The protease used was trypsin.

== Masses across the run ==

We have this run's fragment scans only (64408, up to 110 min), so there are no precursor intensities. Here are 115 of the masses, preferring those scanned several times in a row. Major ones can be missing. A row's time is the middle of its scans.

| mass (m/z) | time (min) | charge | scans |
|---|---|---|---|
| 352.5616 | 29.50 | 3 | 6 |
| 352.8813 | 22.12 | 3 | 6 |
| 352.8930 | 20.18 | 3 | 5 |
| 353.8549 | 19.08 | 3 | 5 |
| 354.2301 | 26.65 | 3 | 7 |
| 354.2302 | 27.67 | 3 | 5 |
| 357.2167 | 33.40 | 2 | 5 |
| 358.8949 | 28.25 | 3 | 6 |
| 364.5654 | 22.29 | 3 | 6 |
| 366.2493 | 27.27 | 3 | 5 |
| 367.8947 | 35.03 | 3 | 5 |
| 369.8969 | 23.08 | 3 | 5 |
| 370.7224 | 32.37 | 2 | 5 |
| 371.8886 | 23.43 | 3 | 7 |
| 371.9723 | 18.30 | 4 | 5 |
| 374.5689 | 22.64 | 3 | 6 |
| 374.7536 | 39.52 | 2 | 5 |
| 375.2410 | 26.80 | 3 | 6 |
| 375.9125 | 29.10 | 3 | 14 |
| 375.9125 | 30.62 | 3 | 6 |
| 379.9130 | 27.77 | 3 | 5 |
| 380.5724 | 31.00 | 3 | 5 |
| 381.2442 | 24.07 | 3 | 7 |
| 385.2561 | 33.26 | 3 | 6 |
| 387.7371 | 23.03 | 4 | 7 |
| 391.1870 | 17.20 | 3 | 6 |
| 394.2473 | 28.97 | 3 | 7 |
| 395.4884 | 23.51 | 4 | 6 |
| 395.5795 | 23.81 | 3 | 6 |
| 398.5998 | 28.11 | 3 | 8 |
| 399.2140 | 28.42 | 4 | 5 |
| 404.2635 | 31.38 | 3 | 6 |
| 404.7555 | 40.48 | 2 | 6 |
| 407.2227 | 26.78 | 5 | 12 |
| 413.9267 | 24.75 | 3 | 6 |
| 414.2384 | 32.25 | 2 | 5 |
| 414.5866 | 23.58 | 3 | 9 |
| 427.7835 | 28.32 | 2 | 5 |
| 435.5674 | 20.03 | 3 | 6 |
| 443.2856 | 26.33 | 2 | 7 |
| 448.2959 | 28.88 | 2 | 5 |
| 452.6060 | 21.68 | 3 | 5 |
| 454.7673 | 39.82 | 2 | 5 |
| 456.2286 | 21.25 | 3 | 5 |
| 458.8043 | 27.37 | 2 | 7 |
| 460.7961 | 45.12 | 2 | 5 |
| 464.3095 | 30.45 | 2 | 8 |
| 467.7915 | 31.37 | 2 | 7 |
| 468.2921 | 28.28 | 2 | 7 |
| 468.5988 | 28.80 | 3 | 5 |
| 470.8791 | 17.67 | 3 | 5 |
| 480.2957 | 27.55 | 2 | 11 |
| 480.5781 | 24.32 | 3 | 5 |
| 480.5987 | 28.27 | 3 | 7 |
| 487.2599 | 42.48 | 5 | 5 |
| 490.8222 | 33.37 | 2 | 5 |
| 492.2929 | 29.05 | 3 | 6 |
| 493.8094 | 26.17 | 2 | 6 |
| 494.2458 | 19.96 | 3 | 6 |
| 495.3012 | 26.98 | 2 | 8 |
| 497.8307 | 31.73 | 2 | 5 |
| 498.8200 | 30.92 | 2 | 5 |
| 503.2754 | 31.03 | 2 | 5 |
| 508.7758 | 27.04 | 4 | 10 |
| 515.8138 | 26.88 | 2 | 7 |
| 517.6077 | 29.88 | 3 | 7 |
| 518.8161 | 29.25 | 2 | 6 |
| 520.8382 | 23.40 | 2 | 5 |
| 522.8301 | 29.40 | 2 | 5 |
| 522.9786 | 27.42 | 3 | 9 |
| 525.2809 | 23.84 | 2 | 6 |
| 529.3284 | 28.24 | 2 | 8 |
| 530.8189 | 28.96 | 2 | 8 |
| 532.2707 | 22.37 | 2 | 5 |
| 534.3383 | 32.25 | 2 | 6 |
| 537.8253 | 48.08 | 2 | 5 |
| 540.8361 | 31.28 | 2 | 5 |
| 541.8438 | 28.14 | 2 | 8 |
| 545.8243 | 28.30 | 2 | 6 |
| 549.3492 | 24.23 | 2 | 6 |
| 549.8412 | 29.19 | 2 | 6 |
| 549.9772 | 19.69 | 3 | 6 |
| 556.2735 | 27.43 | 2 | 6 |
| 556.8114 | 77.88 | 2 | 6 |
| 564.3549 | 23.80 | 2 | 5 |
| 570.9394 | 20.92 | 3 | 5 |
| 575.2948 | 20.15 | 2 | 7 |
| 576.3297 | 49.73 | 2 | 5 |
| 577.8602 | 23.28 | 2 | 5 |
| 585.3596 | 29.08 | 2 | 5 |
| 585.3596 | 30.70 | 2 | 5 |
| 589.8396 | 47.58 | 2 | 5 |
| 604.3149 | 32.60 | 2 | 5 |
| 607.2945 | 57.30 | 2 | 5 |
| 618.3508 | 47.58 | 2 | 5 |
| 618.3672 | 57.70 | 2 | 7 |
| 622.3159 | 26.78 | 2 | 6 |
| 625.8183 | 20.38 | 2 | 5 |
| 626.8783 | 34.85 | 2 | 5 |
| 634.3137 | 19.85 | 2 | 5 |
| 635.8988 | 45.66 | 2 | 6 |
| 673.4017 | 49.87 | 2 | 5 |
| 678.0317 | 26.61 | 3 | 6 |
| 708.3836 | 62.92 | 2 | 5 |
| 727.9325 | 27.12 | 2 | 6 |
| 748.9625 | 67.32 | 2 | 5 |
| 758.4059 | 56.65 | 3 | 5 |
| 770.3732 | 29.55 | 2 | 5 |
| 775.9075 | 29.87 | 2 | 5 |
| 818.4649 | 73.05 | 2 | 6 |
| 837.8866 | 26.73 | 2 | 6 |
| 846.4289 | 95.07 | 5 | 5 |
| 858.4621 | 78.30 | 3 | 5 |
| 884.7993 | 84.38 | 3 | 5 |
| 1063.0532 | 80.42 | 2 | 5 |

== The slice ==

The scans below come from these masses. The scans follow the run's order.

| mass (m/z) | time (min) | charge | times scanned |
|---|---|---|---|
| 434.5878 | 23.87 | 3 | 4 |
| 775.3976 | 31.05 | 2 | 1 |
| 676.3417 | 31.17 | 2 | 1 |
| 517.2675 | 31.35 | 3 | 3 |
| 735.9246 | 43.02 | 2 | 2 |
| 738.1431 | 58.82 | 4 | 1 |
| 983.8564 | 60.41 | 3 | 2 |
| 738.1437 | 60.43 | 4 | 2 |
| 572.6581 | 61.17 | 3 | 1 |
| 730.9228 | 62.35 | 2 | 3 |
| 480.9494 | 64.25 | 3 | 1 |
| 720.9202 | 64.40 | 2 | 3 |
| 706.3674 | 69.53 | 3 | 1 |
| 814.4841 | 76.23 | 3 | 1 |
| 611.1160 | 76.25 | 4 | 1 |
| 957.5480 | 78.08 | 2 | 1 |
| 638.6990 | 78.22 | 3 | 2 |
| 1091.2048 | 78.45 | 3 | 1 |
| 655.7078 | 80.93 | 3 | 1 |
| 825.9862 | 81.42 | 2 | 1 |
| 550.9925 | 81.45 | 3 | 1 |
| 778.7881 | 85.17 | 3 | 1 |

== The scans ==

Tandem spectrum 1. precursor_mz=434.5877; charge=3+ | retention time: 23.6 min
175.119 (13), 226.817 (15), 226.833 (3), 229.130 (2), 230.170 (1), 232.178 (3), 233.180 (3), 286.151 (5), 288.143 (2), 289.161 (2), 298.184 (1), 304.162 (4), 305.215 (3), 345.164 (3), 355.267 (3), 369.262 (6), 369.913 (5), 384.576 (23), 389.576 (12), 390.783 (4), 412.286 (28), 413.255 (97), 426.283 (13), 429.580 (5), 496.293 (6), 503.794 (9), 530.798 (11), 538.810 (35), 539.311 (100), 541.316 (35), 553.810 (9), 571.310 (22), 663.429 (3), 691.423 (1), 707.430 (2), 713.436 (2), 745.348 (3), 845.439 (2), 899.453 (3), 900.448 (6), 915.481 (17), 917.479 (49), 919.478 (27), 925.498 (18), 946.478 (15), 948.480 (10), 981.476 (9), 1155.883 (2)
Interpretation: unknown

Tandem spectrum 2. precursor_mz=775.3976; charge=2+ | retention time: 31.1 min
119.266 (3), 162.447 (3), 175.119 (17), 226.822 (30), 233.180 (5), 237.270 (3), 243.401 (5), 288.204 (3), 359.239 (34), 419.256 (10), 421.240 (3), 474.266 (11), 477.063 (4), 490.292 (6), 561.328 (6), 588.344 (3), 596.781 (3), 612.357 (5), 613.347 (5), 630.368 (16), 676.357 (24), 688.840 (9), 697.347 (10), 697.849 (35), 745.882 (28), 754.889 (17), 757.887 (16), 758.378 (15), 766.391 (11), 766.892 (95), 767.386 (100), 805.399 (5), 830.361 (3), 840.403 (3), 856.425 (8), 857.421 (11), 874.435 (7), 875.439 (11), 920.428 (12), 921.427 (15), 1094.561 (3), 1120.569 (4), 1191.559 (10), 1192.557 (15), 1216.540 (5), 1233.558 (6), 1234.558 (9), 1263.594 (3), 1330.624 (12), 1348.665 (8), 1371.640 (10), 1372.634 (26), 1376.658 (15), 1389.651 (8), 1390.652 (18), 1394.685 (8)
Interpretation: (+304.21)-NAADEDRDALR
P(correct): 99%
Also possible: none in contention
Ion assignments: 175.119 = y1 | 288.204 = y2 | 359.239 = y3 | 419.256 = b1 | 474.266 = y4 | 490.292 = b2 | 561.328 = b3 | 612.357 = y5-H2O | 630.368 = y5 | 676.357 = b4 | 766.391 = prec-H2O^2 | 805.399 = b5 | 856.425 = y7-H2O | 874.435 = y7 | 920.428 = b6 | 1191.559 = b8 | 1192.557 = b8+i

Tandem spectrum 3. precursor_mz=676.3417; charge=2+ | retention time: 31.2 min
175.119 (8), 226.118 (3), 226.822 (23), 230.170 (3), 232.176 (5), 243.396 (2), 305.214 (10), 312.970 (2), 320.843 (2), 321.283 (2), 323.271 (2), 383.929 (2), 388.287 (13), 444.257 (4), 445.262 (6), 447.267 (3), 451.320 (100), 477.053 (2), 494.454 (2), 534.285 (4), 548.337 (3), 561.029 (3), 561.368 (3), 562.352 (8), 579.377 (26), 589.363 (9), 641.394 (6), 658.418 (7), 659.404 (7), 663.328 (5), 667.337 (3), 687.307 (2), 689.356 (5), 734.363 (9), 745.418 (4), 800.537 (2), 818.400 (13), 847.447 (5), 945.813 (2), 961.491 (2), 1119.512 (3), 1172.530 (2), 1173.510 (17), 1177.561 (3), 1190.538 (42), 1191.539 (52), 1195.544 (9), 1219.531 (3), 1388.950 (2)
Interpretation: (+304.21)-NDEALNSQ(+0.98)R
P(correct): 85%
Also possible: none in contention
Ion assignments: 175.119 = y1 | 305.214 = intact tag | 534.285 = b2 | 663.328 = b3 | 667.337 = prec-H2O^2 | 689.356 = y6 | 734.363 = b4 | 818.400 = y7 | 847.447 = b5 | 961.491 = b6 | 1177.561 = b8

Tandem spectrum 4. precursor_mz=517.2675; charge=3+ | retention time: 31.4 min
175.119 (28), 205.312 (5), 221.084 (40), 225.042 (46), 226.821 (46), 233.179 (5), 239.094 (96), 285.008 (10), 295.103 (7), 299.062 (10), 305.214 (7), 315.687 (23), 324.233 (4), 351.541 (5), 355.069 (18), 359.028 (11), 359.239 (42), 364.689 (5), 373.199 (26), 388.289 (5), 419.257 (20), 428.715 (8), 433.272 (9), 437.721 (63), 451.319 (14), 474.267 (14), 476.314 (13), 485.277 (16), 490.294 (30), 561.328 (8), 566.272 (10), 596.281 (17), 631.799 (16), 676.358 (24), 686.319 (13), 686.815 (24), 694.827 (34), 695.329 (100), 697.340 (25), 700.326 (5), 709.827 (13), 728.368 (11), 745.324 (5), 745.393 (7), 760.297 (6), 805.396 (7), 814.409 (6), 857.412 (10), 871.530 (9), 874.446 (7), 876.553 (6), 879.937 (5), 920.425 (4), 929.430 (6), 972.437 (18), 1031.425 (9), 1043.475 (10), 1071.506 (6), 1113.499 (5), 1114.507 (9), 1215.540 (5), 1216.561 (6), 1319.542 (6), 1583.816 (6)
The same neutral mass as scan 2, at another charge and at about the same time. Recurring here: scan 2's b2, b3, b4, b5, b6, y1, y3 and y4.
Interpretation: (+304.21)-NAADEDRDALR
P(correct): 99%
Also possible: none in contention
Ion assignments: 175.119 = y1 | 305.214 = intact tag | 315.687 = y5^2 | 359.239 = y3 | 364.689 = y6-NH3^2 | 373.199 = y6^2 | 419.257 = b1 | 428.715 = y7-H2O^2 | 437.721 = y7^2 | 474.267 = y4 | 490.294 = b2 | 561.328 = b3 | 566.272 = y10^2 | 596.281 = b8^2 | 631.799 = b9^2 | 676.358 = b4 | 728.368 = y6-NH3 | 745.393 = y6 | 805.396 = b5 | 857.412 = y7-NH3 | 920.425 = b6 | 972.437 = y8-NH3 | 1043.475 = y9-NH3 | 1114.507 = y10-NH3

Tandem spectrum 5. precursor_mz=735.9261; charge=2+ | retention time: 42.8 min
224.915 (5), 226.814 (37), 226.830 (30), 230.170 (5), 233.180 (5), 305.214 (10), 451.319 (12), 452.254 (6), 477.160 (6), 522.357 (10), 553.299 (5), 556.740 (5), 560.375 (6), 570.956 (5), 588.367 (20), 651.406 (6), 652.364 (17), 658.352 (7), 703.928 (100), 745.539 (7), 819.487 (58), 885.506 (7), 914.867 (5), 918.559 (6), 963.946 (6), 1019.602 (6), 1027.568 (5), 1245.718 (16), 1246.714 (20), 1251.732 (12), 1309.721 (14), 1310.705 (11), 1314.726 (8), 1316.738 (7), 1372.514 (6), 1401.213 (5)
Interpretation: (+304.21)-M(+15.99)TVPAEAK(+304.21)
P(correct): 99%
Also possible: none in contention
Ion assignments: 305.214 = intact tag | 451.319 = y1 | 452.254 = b1 | 522.357 = y2 | 553.299 = b2 | 588.367 = b3-CH4SO | 651.406 = y3 | 652.364 = b3 | 703.928 = prec-CH4SO^2 | 819.487 = y5 | 885.506 = b6-CH4SO | 918.559 = y6 | 1019.602 = y7

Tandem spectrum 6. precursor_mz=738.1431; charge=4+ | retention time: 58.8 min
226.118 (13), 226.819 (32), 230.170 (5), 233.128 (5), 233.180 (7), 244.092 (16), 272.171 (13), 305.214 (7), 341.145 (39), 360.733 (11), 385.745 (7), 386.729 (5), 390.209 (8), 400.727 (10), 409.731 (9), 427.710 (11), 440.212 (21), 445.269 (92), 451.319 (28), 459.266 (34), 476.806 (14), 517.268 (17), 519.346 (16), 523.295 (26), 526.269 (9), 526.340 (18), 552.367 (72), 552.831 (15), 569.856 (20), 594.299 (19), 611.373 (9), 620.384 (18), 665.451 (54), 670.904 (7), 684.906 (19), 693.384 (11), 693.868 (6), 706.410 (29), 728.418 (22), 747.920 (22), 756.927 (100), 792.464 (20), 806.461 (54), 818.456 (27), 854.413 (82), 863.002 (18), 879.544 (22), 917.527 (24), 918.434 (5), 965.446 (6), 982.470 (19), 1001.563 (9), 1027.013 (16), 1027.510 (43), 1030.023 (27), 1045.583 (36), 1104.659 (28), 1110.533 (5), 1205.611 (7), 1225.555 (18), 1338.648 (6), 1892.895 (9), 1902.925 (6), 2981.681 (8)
Interpretation: (+304.21)-GK(+304.21)GTVSTESGVLN(+0.98)QQPYGFNTR
P(correct): 95%
Also possible: none in contention
Ion assignments: 305.214 = intact tag | 390.209 = y3 | 427.710 = y7^2 | 476.806 = b4^2 | 526.340 = b5^2 | 569.856 = b6^2 | 594.299 = y5 | 611.373 = b7-H2O^2 | 620.384 = b7^2 | 684.906 = b8^2 | 728.418 = b9^2 | 747.920 = b10-H2O^2 | 756.927 = b10^2 | 806.461 = b11^2 | 854.413 = y7 | 863.002 = b12^2 | 965.446 = y8-NH3 | 982.470 = y8 | 1110.533 = y9 | 1225.555 = y10 | 1338.648 = y11

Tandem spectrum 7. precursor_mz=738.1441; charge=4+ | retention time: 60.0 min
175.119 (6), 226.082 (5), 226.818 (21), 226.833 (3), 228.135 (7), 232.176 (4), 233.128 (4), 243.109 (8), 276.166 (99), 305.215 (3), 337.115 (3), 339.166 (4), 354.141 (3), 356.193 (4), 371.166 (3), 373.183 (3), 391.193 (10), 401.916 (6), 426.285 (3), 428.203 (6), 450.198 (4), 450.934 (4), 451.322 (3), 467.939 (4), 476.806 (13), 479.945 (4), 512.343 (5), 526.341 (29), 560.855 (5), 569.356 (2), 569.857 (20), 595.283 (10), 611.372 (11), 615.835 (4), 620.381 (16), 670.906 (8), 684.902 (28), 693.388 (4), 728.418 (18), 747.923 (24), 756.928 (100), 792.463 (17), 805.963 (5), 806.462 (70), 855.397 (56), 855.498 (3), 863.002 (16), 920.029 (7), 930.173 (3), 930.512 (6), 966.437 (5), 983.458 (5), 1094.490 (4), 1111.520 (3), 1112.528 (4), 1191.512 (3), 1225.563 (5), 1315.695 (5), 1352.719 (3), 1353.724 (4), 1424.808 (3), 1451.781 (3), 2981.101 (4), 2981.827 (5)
The same precursor as scan 6. A modification may sit on another residue here, which would move the fragments between the two sites. The peaks in common include scan 6's b6^2, b7^2, b8^2, b9^2, b10^2, b11^2, b12^2 and y10.
Interpretation: (+304.21)-GK(+304.21)GTVSTESGVLNQQPYGFN(+0.98)TR
P(correct): 99%
Also possible: none in contention
Ion assignments: 175.119 = y1 | 228.135 = int(LN) | 243.109 = int(NQ) | 276.166 = y2 | 305.215 = intact tag | 356.193 = int(LNQ) | 371.166 = y6-NH3^2 | 373.183 = y3-H2O | 391.193 = y3 | 426.285 = b3^2 | 428.203 = y7^2 | 476.806 = b4^2 | 526.341 = b5^2 | 560.855 = b6-H2O^2 | 569.857 = b6^2 | 595.283 = y5 | 611.372 = b7-H2O^2 | 620.381 = b7^2 | 684.902 = b8^2 | 728.418 = b9^2 | 747.923 = b10-H2O^2 | 756.928 = b10^2 | 806.462 = b11^2 | 855.397 = y7 | 863.002 = b12^2 | 920.029 = b13^2 | 966.437 = y8-NH3 | 983.458 = y8 | 1094.490 = y9-NH3 | 1111.520 = y9 | 1225.563 = y10

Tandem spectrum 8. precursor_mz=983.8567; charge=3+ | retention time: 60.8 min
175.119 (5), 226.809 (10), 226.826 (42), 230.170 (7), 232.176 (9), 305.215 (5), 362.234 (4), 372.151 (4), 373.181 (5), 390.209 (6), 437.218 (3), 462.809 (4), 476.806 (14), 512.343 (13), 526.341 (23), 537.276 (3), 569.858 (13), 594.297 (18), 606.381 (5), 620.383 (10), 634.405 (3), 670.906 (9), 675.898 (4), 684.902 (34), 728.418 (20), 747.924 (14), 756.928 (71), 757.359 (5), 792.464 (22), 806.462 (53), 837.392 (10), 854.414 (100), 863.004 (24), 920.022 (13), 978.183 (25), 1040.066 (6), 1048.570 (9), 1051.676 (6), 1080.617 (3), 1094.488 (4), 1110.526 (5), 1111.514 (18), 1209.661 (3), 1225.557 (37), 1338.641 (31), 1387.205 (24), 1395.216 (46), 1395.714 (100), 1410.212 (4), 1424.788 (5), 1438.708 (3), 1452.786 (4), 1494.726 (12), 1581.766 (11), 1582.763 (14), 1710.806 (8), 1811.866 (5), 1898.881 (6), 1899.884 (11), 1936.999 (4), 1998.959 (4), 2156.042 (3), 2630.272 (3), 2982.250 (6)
The same neutral mass as scan 7, at another charge. A modification may sit on another residue here, which would move the fragments between the two sites. Shared peaks include that scan's b9^2, b10^2, b11^2, b12^2, b13^2, y1, y9 and y10.
Interpretation: (+304.21)-GK(+304.21)GTVSTESGVLNQQ(+0.98)PYGFNTR
P(correct): 85%
Also possible: (+304.21)-GK(+304.21)GTVSTESGVLNQ(+0.98)QPYGFNTR (15%)
Ion assignments for the first candidate: 175.119 = y1 | 305.215 = intact tag | 362.234 = b1 | 372.151 = int(NQQ(+0.98)) | 373.181 = y3-NH3 | 390.209 = y3 | 476.806 = b4^2 | 526.341 = b5^2 | 537.276 = y4 | 569.858 = b6^2 | 594.297 = y5 | 620.383 = b7^2 | 675.898 = b8-H2O^2 | 684.902 = b8^2 | 728.418 = b9^2 | 747.924 = b10-H2O^2 | 756.928 = b10^2 | 757.359 = y6 | 806.462 = b11^2 | 837.392 = y7-NH3 | 854.414 = y7 | 863.004 = b12^2 | 920.022 = b13^2 | 978.183 = prec-NH3^3 | 1040.066 = b15-NH3^2 | 1048.570 = b15^2 | 1051.676 = b5 | 1094.488 = y9-NH3 | 1111.514 = y9 | 1225.557 = y10 | 1338.641 = y11 | 1494.726 = y13 | 1581.766 = y14 | 1582.763 = y14+i | 1710.806 = y15 | 1811.866 = y16 | 1898.881 = y17 | 1899.884 = y17+i | 2156.042 = y20

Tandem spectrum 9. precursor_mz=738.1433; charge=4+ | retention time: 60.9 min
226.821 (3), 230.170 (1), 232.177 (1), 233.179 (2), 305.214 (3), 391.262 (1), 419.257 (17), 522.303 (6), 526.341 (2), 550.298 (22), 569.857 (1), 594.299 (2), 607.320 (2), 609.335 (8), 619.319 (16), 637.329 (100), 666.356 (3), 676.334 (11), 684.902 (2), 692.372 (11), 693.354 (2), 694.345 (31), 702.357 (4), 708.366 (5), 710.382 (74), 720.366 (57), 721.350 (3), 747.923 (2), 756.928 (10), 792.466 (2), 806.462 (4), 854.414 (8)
Interpretation: (+304.21)-GK(+304.21)GTVSTESGVLN(+0.98)QQPYGFNTR
P(correct): 45%
Also possible: (+304.21)-GK(+304.21)GTVSTESGVLNQ(+0.98)QPYGFNTR (25%); (+304.21)-GK(+304.21)GTVSTESGVLNQQ(+0.98)PYGFNTR (20%)
Ion assignments for the first candidate: 305.214 = intact tag | 526.341 = b5^2 | 569.857 = b6^2 | 594.299 = y5 | 684.902 = b8^2 | 747.923 = b10-H2O^2 | 756.928 = b10^2 | 806.462 = b11^2 | 854.414 = y7

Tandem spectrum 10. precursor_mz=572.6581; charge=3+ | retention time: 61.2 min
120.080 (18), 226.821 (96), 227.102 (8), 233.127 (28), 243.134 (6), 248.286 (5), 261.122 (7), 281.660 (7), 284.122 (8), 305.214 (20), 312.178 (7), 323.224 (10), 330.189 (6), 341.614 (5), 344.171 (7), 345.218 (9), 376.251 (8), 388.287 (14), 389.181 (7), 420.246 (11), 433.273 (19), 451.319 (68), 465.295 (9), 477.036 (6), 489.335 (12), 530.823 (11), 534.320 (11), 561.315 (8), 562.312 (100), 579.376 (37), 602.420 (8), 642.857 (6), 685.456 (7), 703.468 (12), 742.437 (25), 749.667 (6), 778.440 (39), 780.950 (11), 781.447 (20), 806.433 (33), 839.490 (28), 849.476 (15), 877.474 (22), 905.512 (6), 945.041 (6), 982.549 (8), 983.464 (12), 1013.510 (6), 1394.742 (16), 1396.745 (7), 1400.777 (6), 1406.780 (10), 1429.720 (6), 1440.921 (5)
Interpretation: (+304.21)-GAEPFAPYQK(+304.21)
P(correct): 99%
Also possible: none in contention
Ion assignments: 120.080 = F immonium | 227.102 = int(EP) | 233.127 = int(PY-CO) | 261.122 = int(PY) | 305.214 = intact tag | 389.181 = int(PYQ) | 420.246 = y4^2 | 433.273 = b2 | 451.319 = y1 | 534.320 = a3 | 562.312 = b3 | 579.376 = y2 | 742.437 = y3 | 778.440 = a5 | 806.433 = b5 | 839.490 = y4 | 849.476 = a6 | 877.474 = b6

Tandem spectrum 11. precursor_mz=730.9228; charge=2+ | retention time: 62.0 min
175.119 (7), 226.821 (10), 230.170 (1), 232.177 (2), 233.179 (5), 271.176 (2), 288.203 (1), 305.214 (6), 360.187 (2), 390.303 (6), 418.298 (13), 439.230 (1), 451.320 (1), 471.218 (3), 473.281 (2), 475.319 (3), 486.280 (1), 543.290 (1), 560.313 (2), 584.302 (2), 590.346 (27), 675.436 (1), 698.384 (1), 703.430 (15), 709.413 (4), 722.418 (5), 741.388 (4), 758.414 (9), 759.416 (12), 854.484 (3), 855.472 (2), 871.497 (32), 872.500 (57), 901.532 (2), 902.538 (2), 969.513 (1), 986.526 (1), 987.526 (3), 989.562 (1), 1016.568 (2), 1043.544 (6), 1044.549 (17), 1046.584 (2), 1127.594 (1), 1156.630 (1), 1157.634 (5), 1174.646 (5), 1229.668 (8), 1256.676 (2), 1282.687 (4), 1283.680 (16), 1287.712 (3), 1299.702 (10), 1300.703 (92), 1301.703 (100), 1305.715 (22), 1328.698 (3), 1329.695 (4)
Interpretation: (+304.21)-LGDLPTSGQIR
P(correct): 99%
Also possible: none in contention
Ion assignments: 175.119 = y1 | 271.176 = y2-NH3 | 288.203 = y2 | 305.214 = intact tag | 390.303 = a1 | 418.298 = b1 | 471.218 = int(PTSGQ) | 473.281 = y4 | 475.319 = b2 | 543.290 = y5-NH3 | 560.313 = y5 | 584.302 = int(PTSGQI) | 590.346 = b3 | 675.436 = a4 | 703.430 = b4 | 741.388 = y7-NH3 | 758.414 = y7 | 871.497 = y8 | 901.532 = b6 | 902.538 = b6+i | 986.526 = y9 | 1043.544 = y10

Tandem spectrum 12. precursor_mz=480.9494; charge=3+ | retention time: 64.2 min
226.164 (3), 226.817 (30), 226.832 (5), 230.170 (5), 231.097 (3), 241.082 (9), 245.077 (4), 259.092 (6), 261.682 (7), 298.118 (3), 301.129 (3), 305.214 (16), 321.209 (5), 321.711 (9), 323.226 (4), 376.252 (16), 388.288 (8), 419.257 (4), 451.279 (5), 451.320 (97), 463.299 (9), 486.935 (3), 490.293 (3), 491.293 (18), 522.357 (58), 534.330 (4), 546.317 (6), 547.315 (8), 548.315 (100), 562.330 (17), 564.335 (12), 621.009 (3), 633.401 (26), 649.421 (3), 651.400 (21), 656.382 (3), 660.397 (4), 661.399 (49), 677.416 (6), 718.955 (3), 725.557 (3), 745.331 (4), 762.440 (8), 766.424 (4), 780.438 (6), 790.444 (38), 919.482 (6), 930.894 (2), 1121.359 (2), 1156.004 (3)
Interpretation: (+304.21)-WGIEEAK(+304.21)
P(correct): 98%
Also possible: none in contention
Ion assignments: 226.164 = y1^2 | 231.097 = int(EE-CO) | 241.082 = int(EE-H2O) | 259.092 = int(EE) | 261.682 = y2^2 | 305.214 = intact tag | 451.320 = y1 | 463.299 = a1 | 491.293 = b1 | 522.357 = y2 | 548.315 = b2 | 633.401 = a3 | 651.400 = y3 | 661.399 = b3 | 780.438 = y4 | 790.444 = b4 | 919.482 = b5

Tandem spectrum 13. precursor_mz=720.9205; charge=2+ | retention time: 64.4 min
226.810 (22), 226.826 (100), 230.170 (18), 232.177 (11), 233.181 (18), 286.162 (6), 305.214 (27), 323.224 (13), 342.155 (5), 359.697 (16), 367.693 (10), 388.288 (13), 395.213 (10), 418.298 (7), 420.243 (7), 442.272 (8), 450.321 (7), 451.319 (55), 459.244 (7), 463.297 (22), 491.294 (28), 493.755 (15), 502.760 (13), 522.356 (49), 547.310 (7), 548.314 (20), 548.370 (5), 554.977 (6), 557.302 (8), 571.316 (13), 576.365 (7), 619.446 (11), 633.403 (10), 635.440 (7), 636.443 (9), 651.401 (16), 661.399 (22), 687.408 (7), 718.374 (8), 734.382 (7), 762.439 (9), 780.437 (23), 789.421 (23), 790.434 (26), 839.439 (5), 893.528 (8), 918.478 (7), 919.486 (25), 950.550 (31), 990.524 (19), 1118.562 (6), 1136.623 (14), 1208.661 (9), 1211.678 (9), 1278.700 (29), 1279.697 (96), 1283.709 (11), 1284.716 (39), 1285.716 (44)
The same neutral mass as scan 12, at another charge and at about the same time. Shared peaks include that scan's b2, b3, b4, b5, y1, y2, y3 and y4.
Interpretation: (+304.21)-WGIEEAK(+304.21)
P(correct): 99%
Also possible: none in contention
Ion assignments: 305.214 = intact tag | 451.319 = y1 | 463.297 = a1 | 491.294 = b1 | 522.356 = y2 | 548.314 = b2 | 633.403 = a3 | 651.401 = y3 | 661.399 = b3 | 762.439 = y4-H2O | 780.437 = y4 | 790.434 = b4 | 893.528 = y5 | 919.486 = b5 | 950.550 = y6 | 990.524 = b6

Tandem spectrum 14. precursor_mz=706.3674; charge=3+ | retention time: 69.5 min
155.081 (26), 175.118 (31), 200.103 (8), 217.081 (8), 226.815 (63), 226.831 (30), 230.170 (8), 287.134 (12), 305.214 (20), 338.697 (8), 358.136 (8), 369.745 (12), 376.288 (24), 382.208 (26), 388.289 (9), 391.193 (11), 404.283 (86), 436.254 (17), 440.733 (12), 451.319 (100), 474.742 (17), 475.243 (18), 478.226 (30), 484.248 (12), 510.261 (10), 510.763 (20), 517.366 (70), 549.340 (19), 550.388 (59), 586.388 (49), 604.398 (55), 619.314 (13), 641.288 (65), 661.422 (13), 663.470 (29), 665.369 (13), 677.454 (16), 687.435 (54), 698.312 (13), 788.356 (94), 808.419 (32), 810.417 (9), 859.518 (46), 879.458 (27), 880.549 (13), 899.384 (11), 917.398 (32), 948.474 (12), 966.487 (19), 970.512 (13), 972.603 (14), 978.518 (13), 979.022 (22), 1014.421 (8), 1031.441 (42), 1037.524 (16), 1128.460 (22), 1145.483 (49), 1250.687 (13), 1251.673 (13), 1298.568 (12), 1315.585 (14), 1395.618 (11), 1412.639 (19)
Interpretation: (+304.21)-VISTPGLNNEFYSSER
P(correct): 99%
Also possible: none in contention
Ion assignments: 155.081 = int(PG) | 175.118 = y1 | 217.081 = int(SE) | 287.134 = y2-NH3 | 305.214 = intact tag | 358.136 = int(NNE) | 376.288 = a1 | 382.208 = int(PGLN) | 391.193 = y3 | 404.283 = b1 | 478.226 = y4 | 517.366 = b2 | 586.388 = b3-H2O | 604.398 = b3 | 641.288 = y5 | 687.435 = b4-H2O | 698.312 = y12-NH3^2 | 788.356 = y6 | 859.518 = b6 | 899.384 = y7-H2O | 917.398 = y7 | 972.603 = b7 | 1014.421 = y8-NH3 | 1031.441 = y8 | 1128.460 = y9-NH3 | 1145.483 = y9 | 1298.568 = y11-NH3 | 1315.585 = y11 | 1395.618 = y12-NH3 | 1412.639 = y12
Probably mixed in: (+304.21)-MLSGDASAQASELVK(+304.21) [z=3] - 451.319 = y1 | 549.340 = b2 | 550.388 = y2 | 663.470 = y3 | 808.419 = b5 | 879.458 = b6 | 966.487 = b7 | 1037.524 = b8

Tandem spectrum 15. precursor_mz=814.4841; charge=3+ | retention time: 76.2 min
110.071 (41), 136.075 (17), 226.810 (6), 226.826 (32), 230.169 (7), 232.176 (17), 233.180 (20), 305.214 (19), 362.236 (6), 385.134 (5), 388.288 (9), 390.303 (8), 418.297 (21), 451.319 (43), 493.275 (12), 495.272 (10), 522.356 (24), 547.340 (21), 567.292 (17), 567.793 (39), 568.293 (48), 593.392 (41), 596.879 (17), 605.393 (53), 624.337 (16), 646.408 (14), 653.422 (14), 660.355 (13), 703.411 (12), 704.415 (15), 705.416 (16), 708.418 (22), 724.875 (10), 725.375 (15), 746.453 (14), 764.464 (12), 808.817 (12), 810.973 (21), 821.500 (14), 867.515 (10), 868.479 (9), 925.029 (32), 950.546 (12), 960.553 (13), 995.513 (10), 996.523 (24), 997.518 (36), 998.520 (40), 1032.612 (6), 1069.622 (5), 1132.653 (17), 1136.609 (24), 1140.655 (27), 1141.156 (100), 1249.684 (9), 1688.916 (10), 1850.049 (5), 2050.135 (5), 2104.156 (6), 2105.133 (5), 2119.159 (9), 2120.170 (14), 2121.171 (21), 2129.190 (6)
Interpretation: (+304.21)-LEVNK(+304.21)LGEELDAAK(+304.21)
P(correct): 99%
Also possible: none in contention
Ion assignments: 305.214 = intact tag | 390.303 = a1 | 418.297 = b1 | 451.319 = y1 | 522.356 = y2 | 547.340 = b2 | 593.392 = y3 | 596.879 = b5^2 | 646.408 = b3 | 653.422 = b6^2 | 708.418 = y4 | 746.453 = b8^2 | 810.973 = b9^2 | 821.500 = y5 | 867.515 = b10^2 | 925.029 = b11^2 | 950.546 = y6 | 960.553 = b12^2 | 1136.609 = y8 | 1249.684 = y9

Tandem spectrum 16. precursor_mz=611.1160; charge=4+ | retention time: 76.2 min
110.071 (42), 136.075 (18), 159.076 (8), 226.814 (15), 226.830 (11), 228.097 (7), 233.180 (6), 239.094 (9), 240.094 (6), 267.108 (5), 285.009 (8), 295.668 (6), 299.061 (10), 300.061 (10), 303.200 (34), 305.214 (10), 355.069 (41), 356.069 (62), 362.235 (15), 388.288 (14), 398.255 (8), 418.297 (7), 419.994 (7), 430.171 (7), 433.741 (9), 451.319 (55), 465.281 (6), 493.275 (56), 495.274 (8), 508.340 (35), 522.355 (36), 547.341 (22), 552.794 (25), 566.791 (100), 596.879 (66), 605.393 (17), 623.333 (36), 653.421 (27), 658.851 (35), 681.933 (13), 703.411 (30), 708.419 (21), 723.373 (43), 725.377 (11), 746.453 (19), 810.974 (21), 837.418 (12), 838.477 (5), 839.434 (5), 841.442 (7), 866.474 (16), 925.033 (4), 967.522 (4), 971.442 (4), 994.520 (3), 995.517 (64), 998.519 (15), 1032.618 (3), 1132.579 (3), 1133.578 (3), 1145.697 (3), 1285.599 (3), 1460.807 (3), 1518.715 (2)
The same neutral mass as scan 15, at another charge and at about the same time. Recurring here: that scan's b5^2, b6^2, b8^2, b9^2, b11^2, y1, y2 and y4.
Interpretation: (+304.21)-LEVNK(+304.21)LGEELDAAK(+304.21)
P(correct): 99%
Also possible: none in contention
Ion assignments: 305.214 = intact tag | 418.297 = b1 | 451.319 = y1 | 522.355 = y2 | 547.341 = b2 | 596.879 = b5^2 | 653.421 = b6^2 | 681.933 = b7^2 | 708.419 = y4 | 746.453 = b8^2 | 810.974 = b9^2 | 925.033 = b11^2

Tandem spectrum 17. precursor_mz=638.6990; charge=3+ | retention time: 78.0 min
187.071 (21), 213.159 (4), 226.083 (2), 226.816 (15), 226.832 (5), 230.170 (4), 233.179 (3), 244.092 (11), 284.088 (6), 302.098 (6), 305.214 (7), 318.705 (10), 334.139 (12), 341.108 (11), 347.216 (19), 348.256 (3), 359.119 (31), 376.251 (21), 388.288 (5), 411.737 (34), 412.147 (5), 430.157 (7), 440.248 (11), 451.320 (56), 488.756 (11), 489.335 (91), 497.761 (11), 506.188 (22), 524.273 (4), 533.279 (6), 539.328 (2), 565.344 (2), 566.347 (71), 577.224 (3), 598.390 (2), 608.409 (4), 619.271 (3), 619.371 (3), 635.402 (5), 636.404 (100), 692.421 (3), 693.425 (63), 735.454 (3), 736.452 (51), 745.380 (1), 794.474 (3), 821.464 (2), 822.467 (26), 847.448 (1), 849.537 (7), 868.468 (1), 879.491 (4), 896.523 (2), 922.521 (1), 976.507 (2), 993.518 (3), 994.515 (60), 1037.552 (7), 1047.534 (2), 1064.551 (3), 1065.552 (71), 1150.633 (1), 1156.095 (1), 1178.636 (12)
Interpretation: (+304.21)-AIFGEGDALVADK(+304.21)
P(correct): 99%
Also possible: none in contention
Ion assignments: 187.071 = int(GE) | 213.159 = int(LV) | 226.083 = int(GEG-H2O) | 244.092 = int(GEG) | 284.088 = int(EGD-H2O) | 302.098 = int(EGD) | 305.214 = intact tag | 334.139 = int(FGE) | 348.256 = a1 | 359.119 = int(GEGD) | 376.251 = b1 | 451.320 = y1 | 489.335 = b2 | 566.347 = y2 | 608.409 = a3 | 619.371 = y3-H2O | 636.404 = b3 | 693.425 = b4 | 736.452 = y4 | 794.474 = a5 | 822.467 = b5 | 849.537 = y5 | 879.491 = b6 | 976.507 = b7-H2O | 994.515 = b7 | 1037.552 = a8 | 1047.534 = b8-H2O | 1065.552 = b8 | 1178.636 = b9

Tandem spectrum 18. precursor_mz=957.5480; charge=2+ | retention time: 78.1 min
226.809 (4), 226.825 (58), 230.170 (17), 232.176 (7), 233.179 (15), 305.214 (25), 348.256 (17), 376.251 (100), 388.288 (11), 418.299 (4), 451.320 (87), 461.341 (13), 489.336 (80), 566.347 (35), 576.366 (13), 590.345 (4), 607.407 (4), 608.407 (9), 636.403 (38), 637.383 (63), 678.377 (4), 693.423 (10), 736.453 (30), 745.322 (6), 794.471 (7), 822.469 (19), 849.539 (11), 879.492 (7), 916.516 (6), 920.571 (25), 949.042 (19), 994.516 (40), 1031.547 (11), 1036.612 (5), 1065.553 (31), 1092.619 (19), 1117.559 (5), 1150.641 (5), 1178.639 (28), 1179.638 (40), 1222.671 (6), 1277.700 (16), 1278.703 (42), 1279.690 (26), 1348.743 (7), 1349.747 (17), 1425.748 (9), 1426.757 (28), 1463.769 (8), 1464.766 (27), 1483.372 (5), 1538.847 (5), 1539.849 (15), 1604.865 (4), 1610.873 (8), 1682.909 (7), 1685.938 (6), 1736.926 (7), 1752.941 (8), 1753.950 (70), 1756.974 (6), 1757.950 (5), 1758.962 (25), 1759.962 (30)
Same neutral mass as scan 17, in a different charge state and at about the same time. The peaks in common include scan 17's b6, b7, b8, b9, y1, y2, y4 and y5.
Interpretation: (+304.21)-AIFGEGDALVADK(+304.21)
P(correct): 99%
Also possible: none in contention
Ion assignments: 305.214 = intact tag | 348.256 = a1 | 376.251 = b1 | 451.320 = y1 | 461.341 = a2 | 489.336 = b2 | 566.347 = y2 | 608.407 = a3 | 636.403 = b3 | 637.383 = y3 | 693.423 = b4 | 736.453 = y4 | 794.471 = a5 | 822.469 = b5 | 849.539 = y5 | 879.492 = b6 | 920.571 = y6 | 994.516 = b7 | 1065.553 = b8 | 1092.619 = y8 | 1150.641 = a9 | 1178.639 = b9 | 1179.638 = b9+i | 1277.700 = b10 | 1348.743 = b11 | 1425.748 = y11 | 1463.769 = b12 | 1538.847 = y12

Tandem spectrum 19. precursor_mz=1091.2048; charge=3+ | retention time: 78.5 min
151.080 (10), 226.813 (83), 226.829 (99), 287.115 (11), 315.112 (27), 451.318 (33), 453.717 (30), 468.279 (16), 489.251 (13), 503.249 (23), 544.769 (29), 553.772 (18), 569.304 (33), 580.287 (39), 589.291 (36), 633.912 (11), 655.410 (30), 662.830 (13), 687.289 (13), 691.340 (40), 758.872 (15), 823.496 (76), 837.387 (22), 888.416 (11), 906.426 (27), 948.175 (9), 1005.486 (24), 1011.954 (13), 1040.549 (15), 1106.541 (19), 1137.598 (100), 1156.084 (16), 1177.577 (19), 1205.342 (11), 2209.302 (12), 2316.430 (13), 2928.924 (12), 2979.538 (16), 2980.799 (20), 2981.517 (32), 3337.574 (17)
Interpretation: (+304.21)-YHDADVTAFGYEYGQLPGC(+57.02)PAGFK(+304.21)
P(correct): 99%
Also possible: none in contention
Ion assignments: 315.112 = int(PGC(+57.02)) | 451.318 = y1 | 453.717 = b5^2 | 468.279 = b1 | 503.249 = b6^2 | 544.769 = b7-H2O^2 | 553.772 = b7^2 | 569.304 = y8^2 | 580.287 = b8-H2O^2 | 589.291 = b8^2 | 655.410 = y3 | 662.830 = b9^2 | 691.340 = b10^2 | 823.496 = y5 | 837.387 = b12^2 | 888.416 = b5-H2O | 906.426 = b5 | 1005.486 = b6 | 1040.549 = y7 | 1106.541 = b7 | 1137.598 = y8 | 1177.577 = b8

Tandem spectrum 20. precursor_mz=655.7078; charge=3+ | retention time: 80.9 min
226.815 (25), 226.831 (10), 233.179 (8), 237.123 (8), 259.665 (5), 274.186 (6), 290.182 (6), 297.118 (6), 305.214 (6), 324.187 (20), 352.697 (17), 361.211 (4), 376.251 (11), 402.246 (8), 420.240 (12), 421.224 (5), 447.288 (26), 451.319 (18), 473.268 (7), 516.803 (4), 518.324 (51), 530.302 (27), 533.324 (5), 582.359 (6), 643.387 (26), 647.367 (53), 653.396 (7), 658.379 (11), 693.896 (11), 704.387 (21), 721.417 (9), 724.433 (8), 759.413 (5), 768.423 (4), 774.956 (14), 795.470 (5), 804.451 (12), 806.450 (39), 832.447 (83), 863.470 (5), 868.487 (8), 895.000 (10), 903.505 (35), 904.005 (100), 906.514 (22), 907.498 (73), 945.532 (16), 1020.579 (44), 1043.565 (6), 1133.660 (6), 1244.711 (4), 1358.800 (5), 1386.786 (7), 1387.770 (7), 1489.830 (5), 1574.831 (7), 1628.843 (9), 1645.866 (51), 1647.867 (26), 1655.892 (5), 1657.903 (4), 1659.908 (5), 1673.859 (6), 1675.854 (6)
Interpretation: (+304.21)-AAAEGQIITYIQQVR
P(correct): 99%
Also possible: none in contention
Ion assignments: 274.186 = y2 | 305.214 = intact tag | 376.251 = b1 | 402.246 = y3 | 447.288 = b2 | 518.324 = b3 | 530.302 = y4 | 643.387 = y5 | 647.367 = b4 | 704.387 = b5 | 804.451 = a6 | 806.450 = y6 | 832.447 = b6 | 907.498 = y7 | 945.532 = b7 | 1020.579 = y8 | 1133.660 = y9

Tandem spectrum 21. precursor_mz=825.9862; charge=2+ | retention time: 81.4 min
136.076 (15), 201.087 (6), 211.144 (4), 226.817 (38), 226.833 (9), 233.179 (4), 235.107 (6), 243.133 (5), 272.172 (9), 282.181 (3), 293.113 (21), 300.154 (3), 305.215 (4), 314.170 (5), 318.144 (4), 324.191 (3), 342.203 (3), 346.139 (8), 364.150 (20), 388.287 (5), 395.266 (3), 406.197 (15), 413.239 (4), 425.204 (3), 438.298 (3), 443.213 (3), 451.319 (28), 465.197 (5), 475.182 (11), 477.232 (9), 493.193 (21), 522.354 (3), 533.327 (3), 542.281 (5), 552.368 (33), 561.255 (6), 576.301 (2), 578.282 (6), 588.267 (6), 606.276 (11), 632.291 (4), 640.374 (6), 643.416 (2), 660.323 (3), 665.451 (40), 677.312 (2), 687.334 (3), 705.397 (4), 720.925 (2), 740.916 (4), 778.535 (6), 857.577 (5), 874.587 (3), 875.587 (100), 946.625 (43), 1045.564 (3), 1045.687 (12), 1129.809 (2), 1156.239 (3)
Interpretation: EAYELVAPILTK(+304.21)
P(correct): 99%
Also possible: none in contention
Ion assignments: 136.076 = Y immonium | 201.087 = b2 | 211.144 = int(PI) | 235.107 = int(AY) | 243.133 = int(EL) | 282.181 = int(API) | 293.113 = int(YE) | 305.215 = intact tag | 324.191 = int(ELV-H2O) | 342.203 = int(ELV) | 346.139 = b3-H2O | 364.150 = b3 | 395.266 = int(APIL) | 406.197 = int(YEL) | 413.239 = int(ELVA) | 451.319 = y1 | 465.197 = a4 | 475.182 = b4-H2O | 477.232 = int(AYEL) | 493.193 = b4 | 552.368 = y2 | 578.282 = a5 | 588.267 = b5-H2O | 606.276 = b5 | 665.451 = y3 | 687.334 = b6-H2O | 778.535 = y4 | 857.577 = y5-H2O | 875.587 = y5 | 946.625 = y6 | 1045.687 = y7

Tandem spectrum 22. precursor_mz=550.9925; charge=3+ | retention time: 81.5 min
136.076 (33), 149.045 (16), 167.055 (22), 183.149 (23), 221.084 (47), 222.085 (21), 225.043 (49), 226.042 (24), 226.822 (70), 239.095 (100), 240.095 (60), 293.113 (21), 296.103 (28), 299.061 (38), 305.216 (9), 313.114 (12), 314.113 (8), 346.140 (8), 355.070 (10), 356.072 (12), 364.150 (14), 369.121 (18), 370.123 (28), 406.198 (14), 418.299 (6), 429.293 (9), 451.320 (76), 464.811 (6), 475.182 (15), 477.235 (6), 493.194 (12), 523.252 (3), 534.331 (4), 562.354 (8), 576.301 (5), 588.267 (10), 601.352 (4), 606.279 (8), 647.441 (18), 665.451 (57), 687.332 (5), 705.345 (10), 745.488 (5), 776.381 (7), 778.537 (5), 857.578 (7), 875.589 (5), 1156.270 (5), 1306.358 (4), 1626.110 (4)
Same neutral mass as scan 21, in a different charge state and at about the same time. The peaks in common include scan 21's b3, b4, b5, y1, y3, y4 and y5.
Interpretation: EAYELVAPILTK(+304.21)
P(correct): 98%
Also possible: none in contention
Ion assignments: 136.076 = Y immonium | 305.216 = intact tag | 346.140 = b3-H2O | 364.150 = b3 | 406.198 = int(YEL) | 429.293 = y5-H2O^2 | 451.320 = y1 | 464.811 = y6-H2O^2 | 475.182 = b4-H2O | 477.235 = int(AYEL) | 493.194 = b4 | 588.267 = b5-H2O | 606.279 = b5 | 647.441 = y3-H2O | 665.451 = y3 | 687.332 = b6-H2O | 705.345 = b6 | 776.381 = b7 | 778.537 = y4 | 857.578 = y5-H2O | 875.589 = y5

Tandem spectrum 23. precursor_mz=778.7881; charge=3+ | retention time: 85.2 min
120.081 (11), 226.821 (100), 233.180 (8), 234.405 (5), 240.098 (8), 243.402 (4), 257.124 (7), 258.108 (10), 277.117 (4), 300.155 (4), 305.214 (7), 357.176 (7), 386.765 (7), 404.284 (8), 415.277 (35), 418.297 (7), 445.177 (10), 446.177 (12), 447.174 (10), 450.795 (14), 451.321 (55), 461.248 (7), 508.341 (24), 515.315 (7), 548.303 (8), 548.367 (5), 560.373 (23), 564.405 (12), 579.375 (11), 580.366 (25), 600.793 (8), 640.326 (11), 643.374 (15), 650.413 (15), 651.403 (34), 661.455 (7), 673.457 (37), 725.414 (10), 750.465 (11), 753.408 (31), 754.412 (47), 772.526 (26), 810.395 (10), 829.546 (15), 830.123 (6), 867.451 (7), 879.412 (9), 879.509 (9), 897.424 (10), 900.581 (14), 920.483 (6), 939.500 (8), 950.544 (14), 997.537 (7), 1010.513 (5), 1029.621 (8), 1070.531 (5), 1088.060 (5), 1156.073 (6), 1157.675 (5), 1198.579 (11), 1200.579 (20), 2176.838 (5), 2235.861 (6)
Interpretation: (+304.21)-VGVIVGAEQQVAEVAQ(+0.98)K(+304.21)
P(correct): 98%
Also possible: none in contention
Ion assignments: 240.098 = int(GAE-H2O) | 258.108 = int(GAE) | 300.155 = int(VAE) | 305.214 = intact tag | 357.176 = int(VGAE) | 404.284 = b1 | 451.321 = y1 | 560.373 = b3 | 580.366 = y2 | 651.403 = y3 | 673.457 = b4 | 750.465 = y4 | 753.408 = y11^2 | 772.526 = b5 | 829.546 = b6 | 879.509 = y5 | 900.581 = b7 | 950.544 = y6 | 1029.621 = b8 | 1157.675 = b9

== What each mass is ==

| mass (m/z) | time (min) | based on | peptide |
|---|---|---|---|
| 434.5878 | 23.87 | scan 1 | no label |
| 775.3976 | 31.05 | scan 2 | (+304.21)-NAADEDRDALR |
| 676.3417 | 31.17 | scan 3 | (+304.21)-NDEALNSQ(+0.98)R |
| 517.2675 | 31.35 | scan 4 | (+304.21)-NAADEDRDALR |
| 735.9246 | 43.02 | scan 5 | (+304.21)-M(+15.99)TVPAEAK(+304.21) |
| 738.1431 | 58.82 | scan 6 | (+304.21)-GK(+304.21)GTVSTESGVLN(+0.98)QQPYGFNTR |
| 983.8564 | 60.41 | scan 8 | (+304.21)-GK(+304.21)GTVSTESGVLNQQ(+0.98)PYGFNTR (site uncertain) |
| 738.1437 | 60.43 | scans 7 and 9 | (+304.21)-GK(+304.21)GTVSTESGVLNQQPYGFN(+0.98)TR |
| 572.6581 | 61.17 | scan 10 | (+304.21)-GAEPFAPYQK(+304.21) |
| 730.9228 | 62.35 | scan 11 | (+304.21)-LGDLPTSGQIR |
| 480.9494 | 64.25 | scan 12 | (+304.21)-WGIEEAK(+304.21) |
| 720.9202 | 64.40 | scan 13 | (+304.21)-WGIEEAK(+304.21) |
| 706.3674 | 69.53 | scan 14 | (+304.21)-VISTPGLNNEFYSSER |
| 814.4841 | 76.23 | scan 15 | (+304.21)-LEVNK(+304.21)LGEELDAAK(+304.21) |
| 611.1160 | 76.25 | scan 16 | (+304.21)-LEVNK(+304.21)LGEELDAAK(+304.21) |
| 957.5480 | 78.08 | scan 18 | (+304.21)-AIFGEGDALVADK(+304.21) |
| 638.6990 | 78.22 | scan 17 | (+304.21)-AIFGEGDALVADK(+304.21) |
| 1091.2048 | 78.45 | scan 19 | (+304.21)-YHDADVTAFGYEYGQLPGC(+57.02)PAGFK(+304.21) |
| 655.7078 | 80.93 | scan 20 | (+304.21)-AAAEGQIITYIQQVR |
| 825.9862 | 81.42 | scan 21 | EAYELVAPILTK(+304.21) |
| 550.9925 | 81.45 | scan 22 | EAYELVAPILTK(+304.21) |
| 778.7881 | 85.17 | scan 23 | (+304.21)-VGVIVGAEQQVAEVAQ(+0.98)K(+304.21) |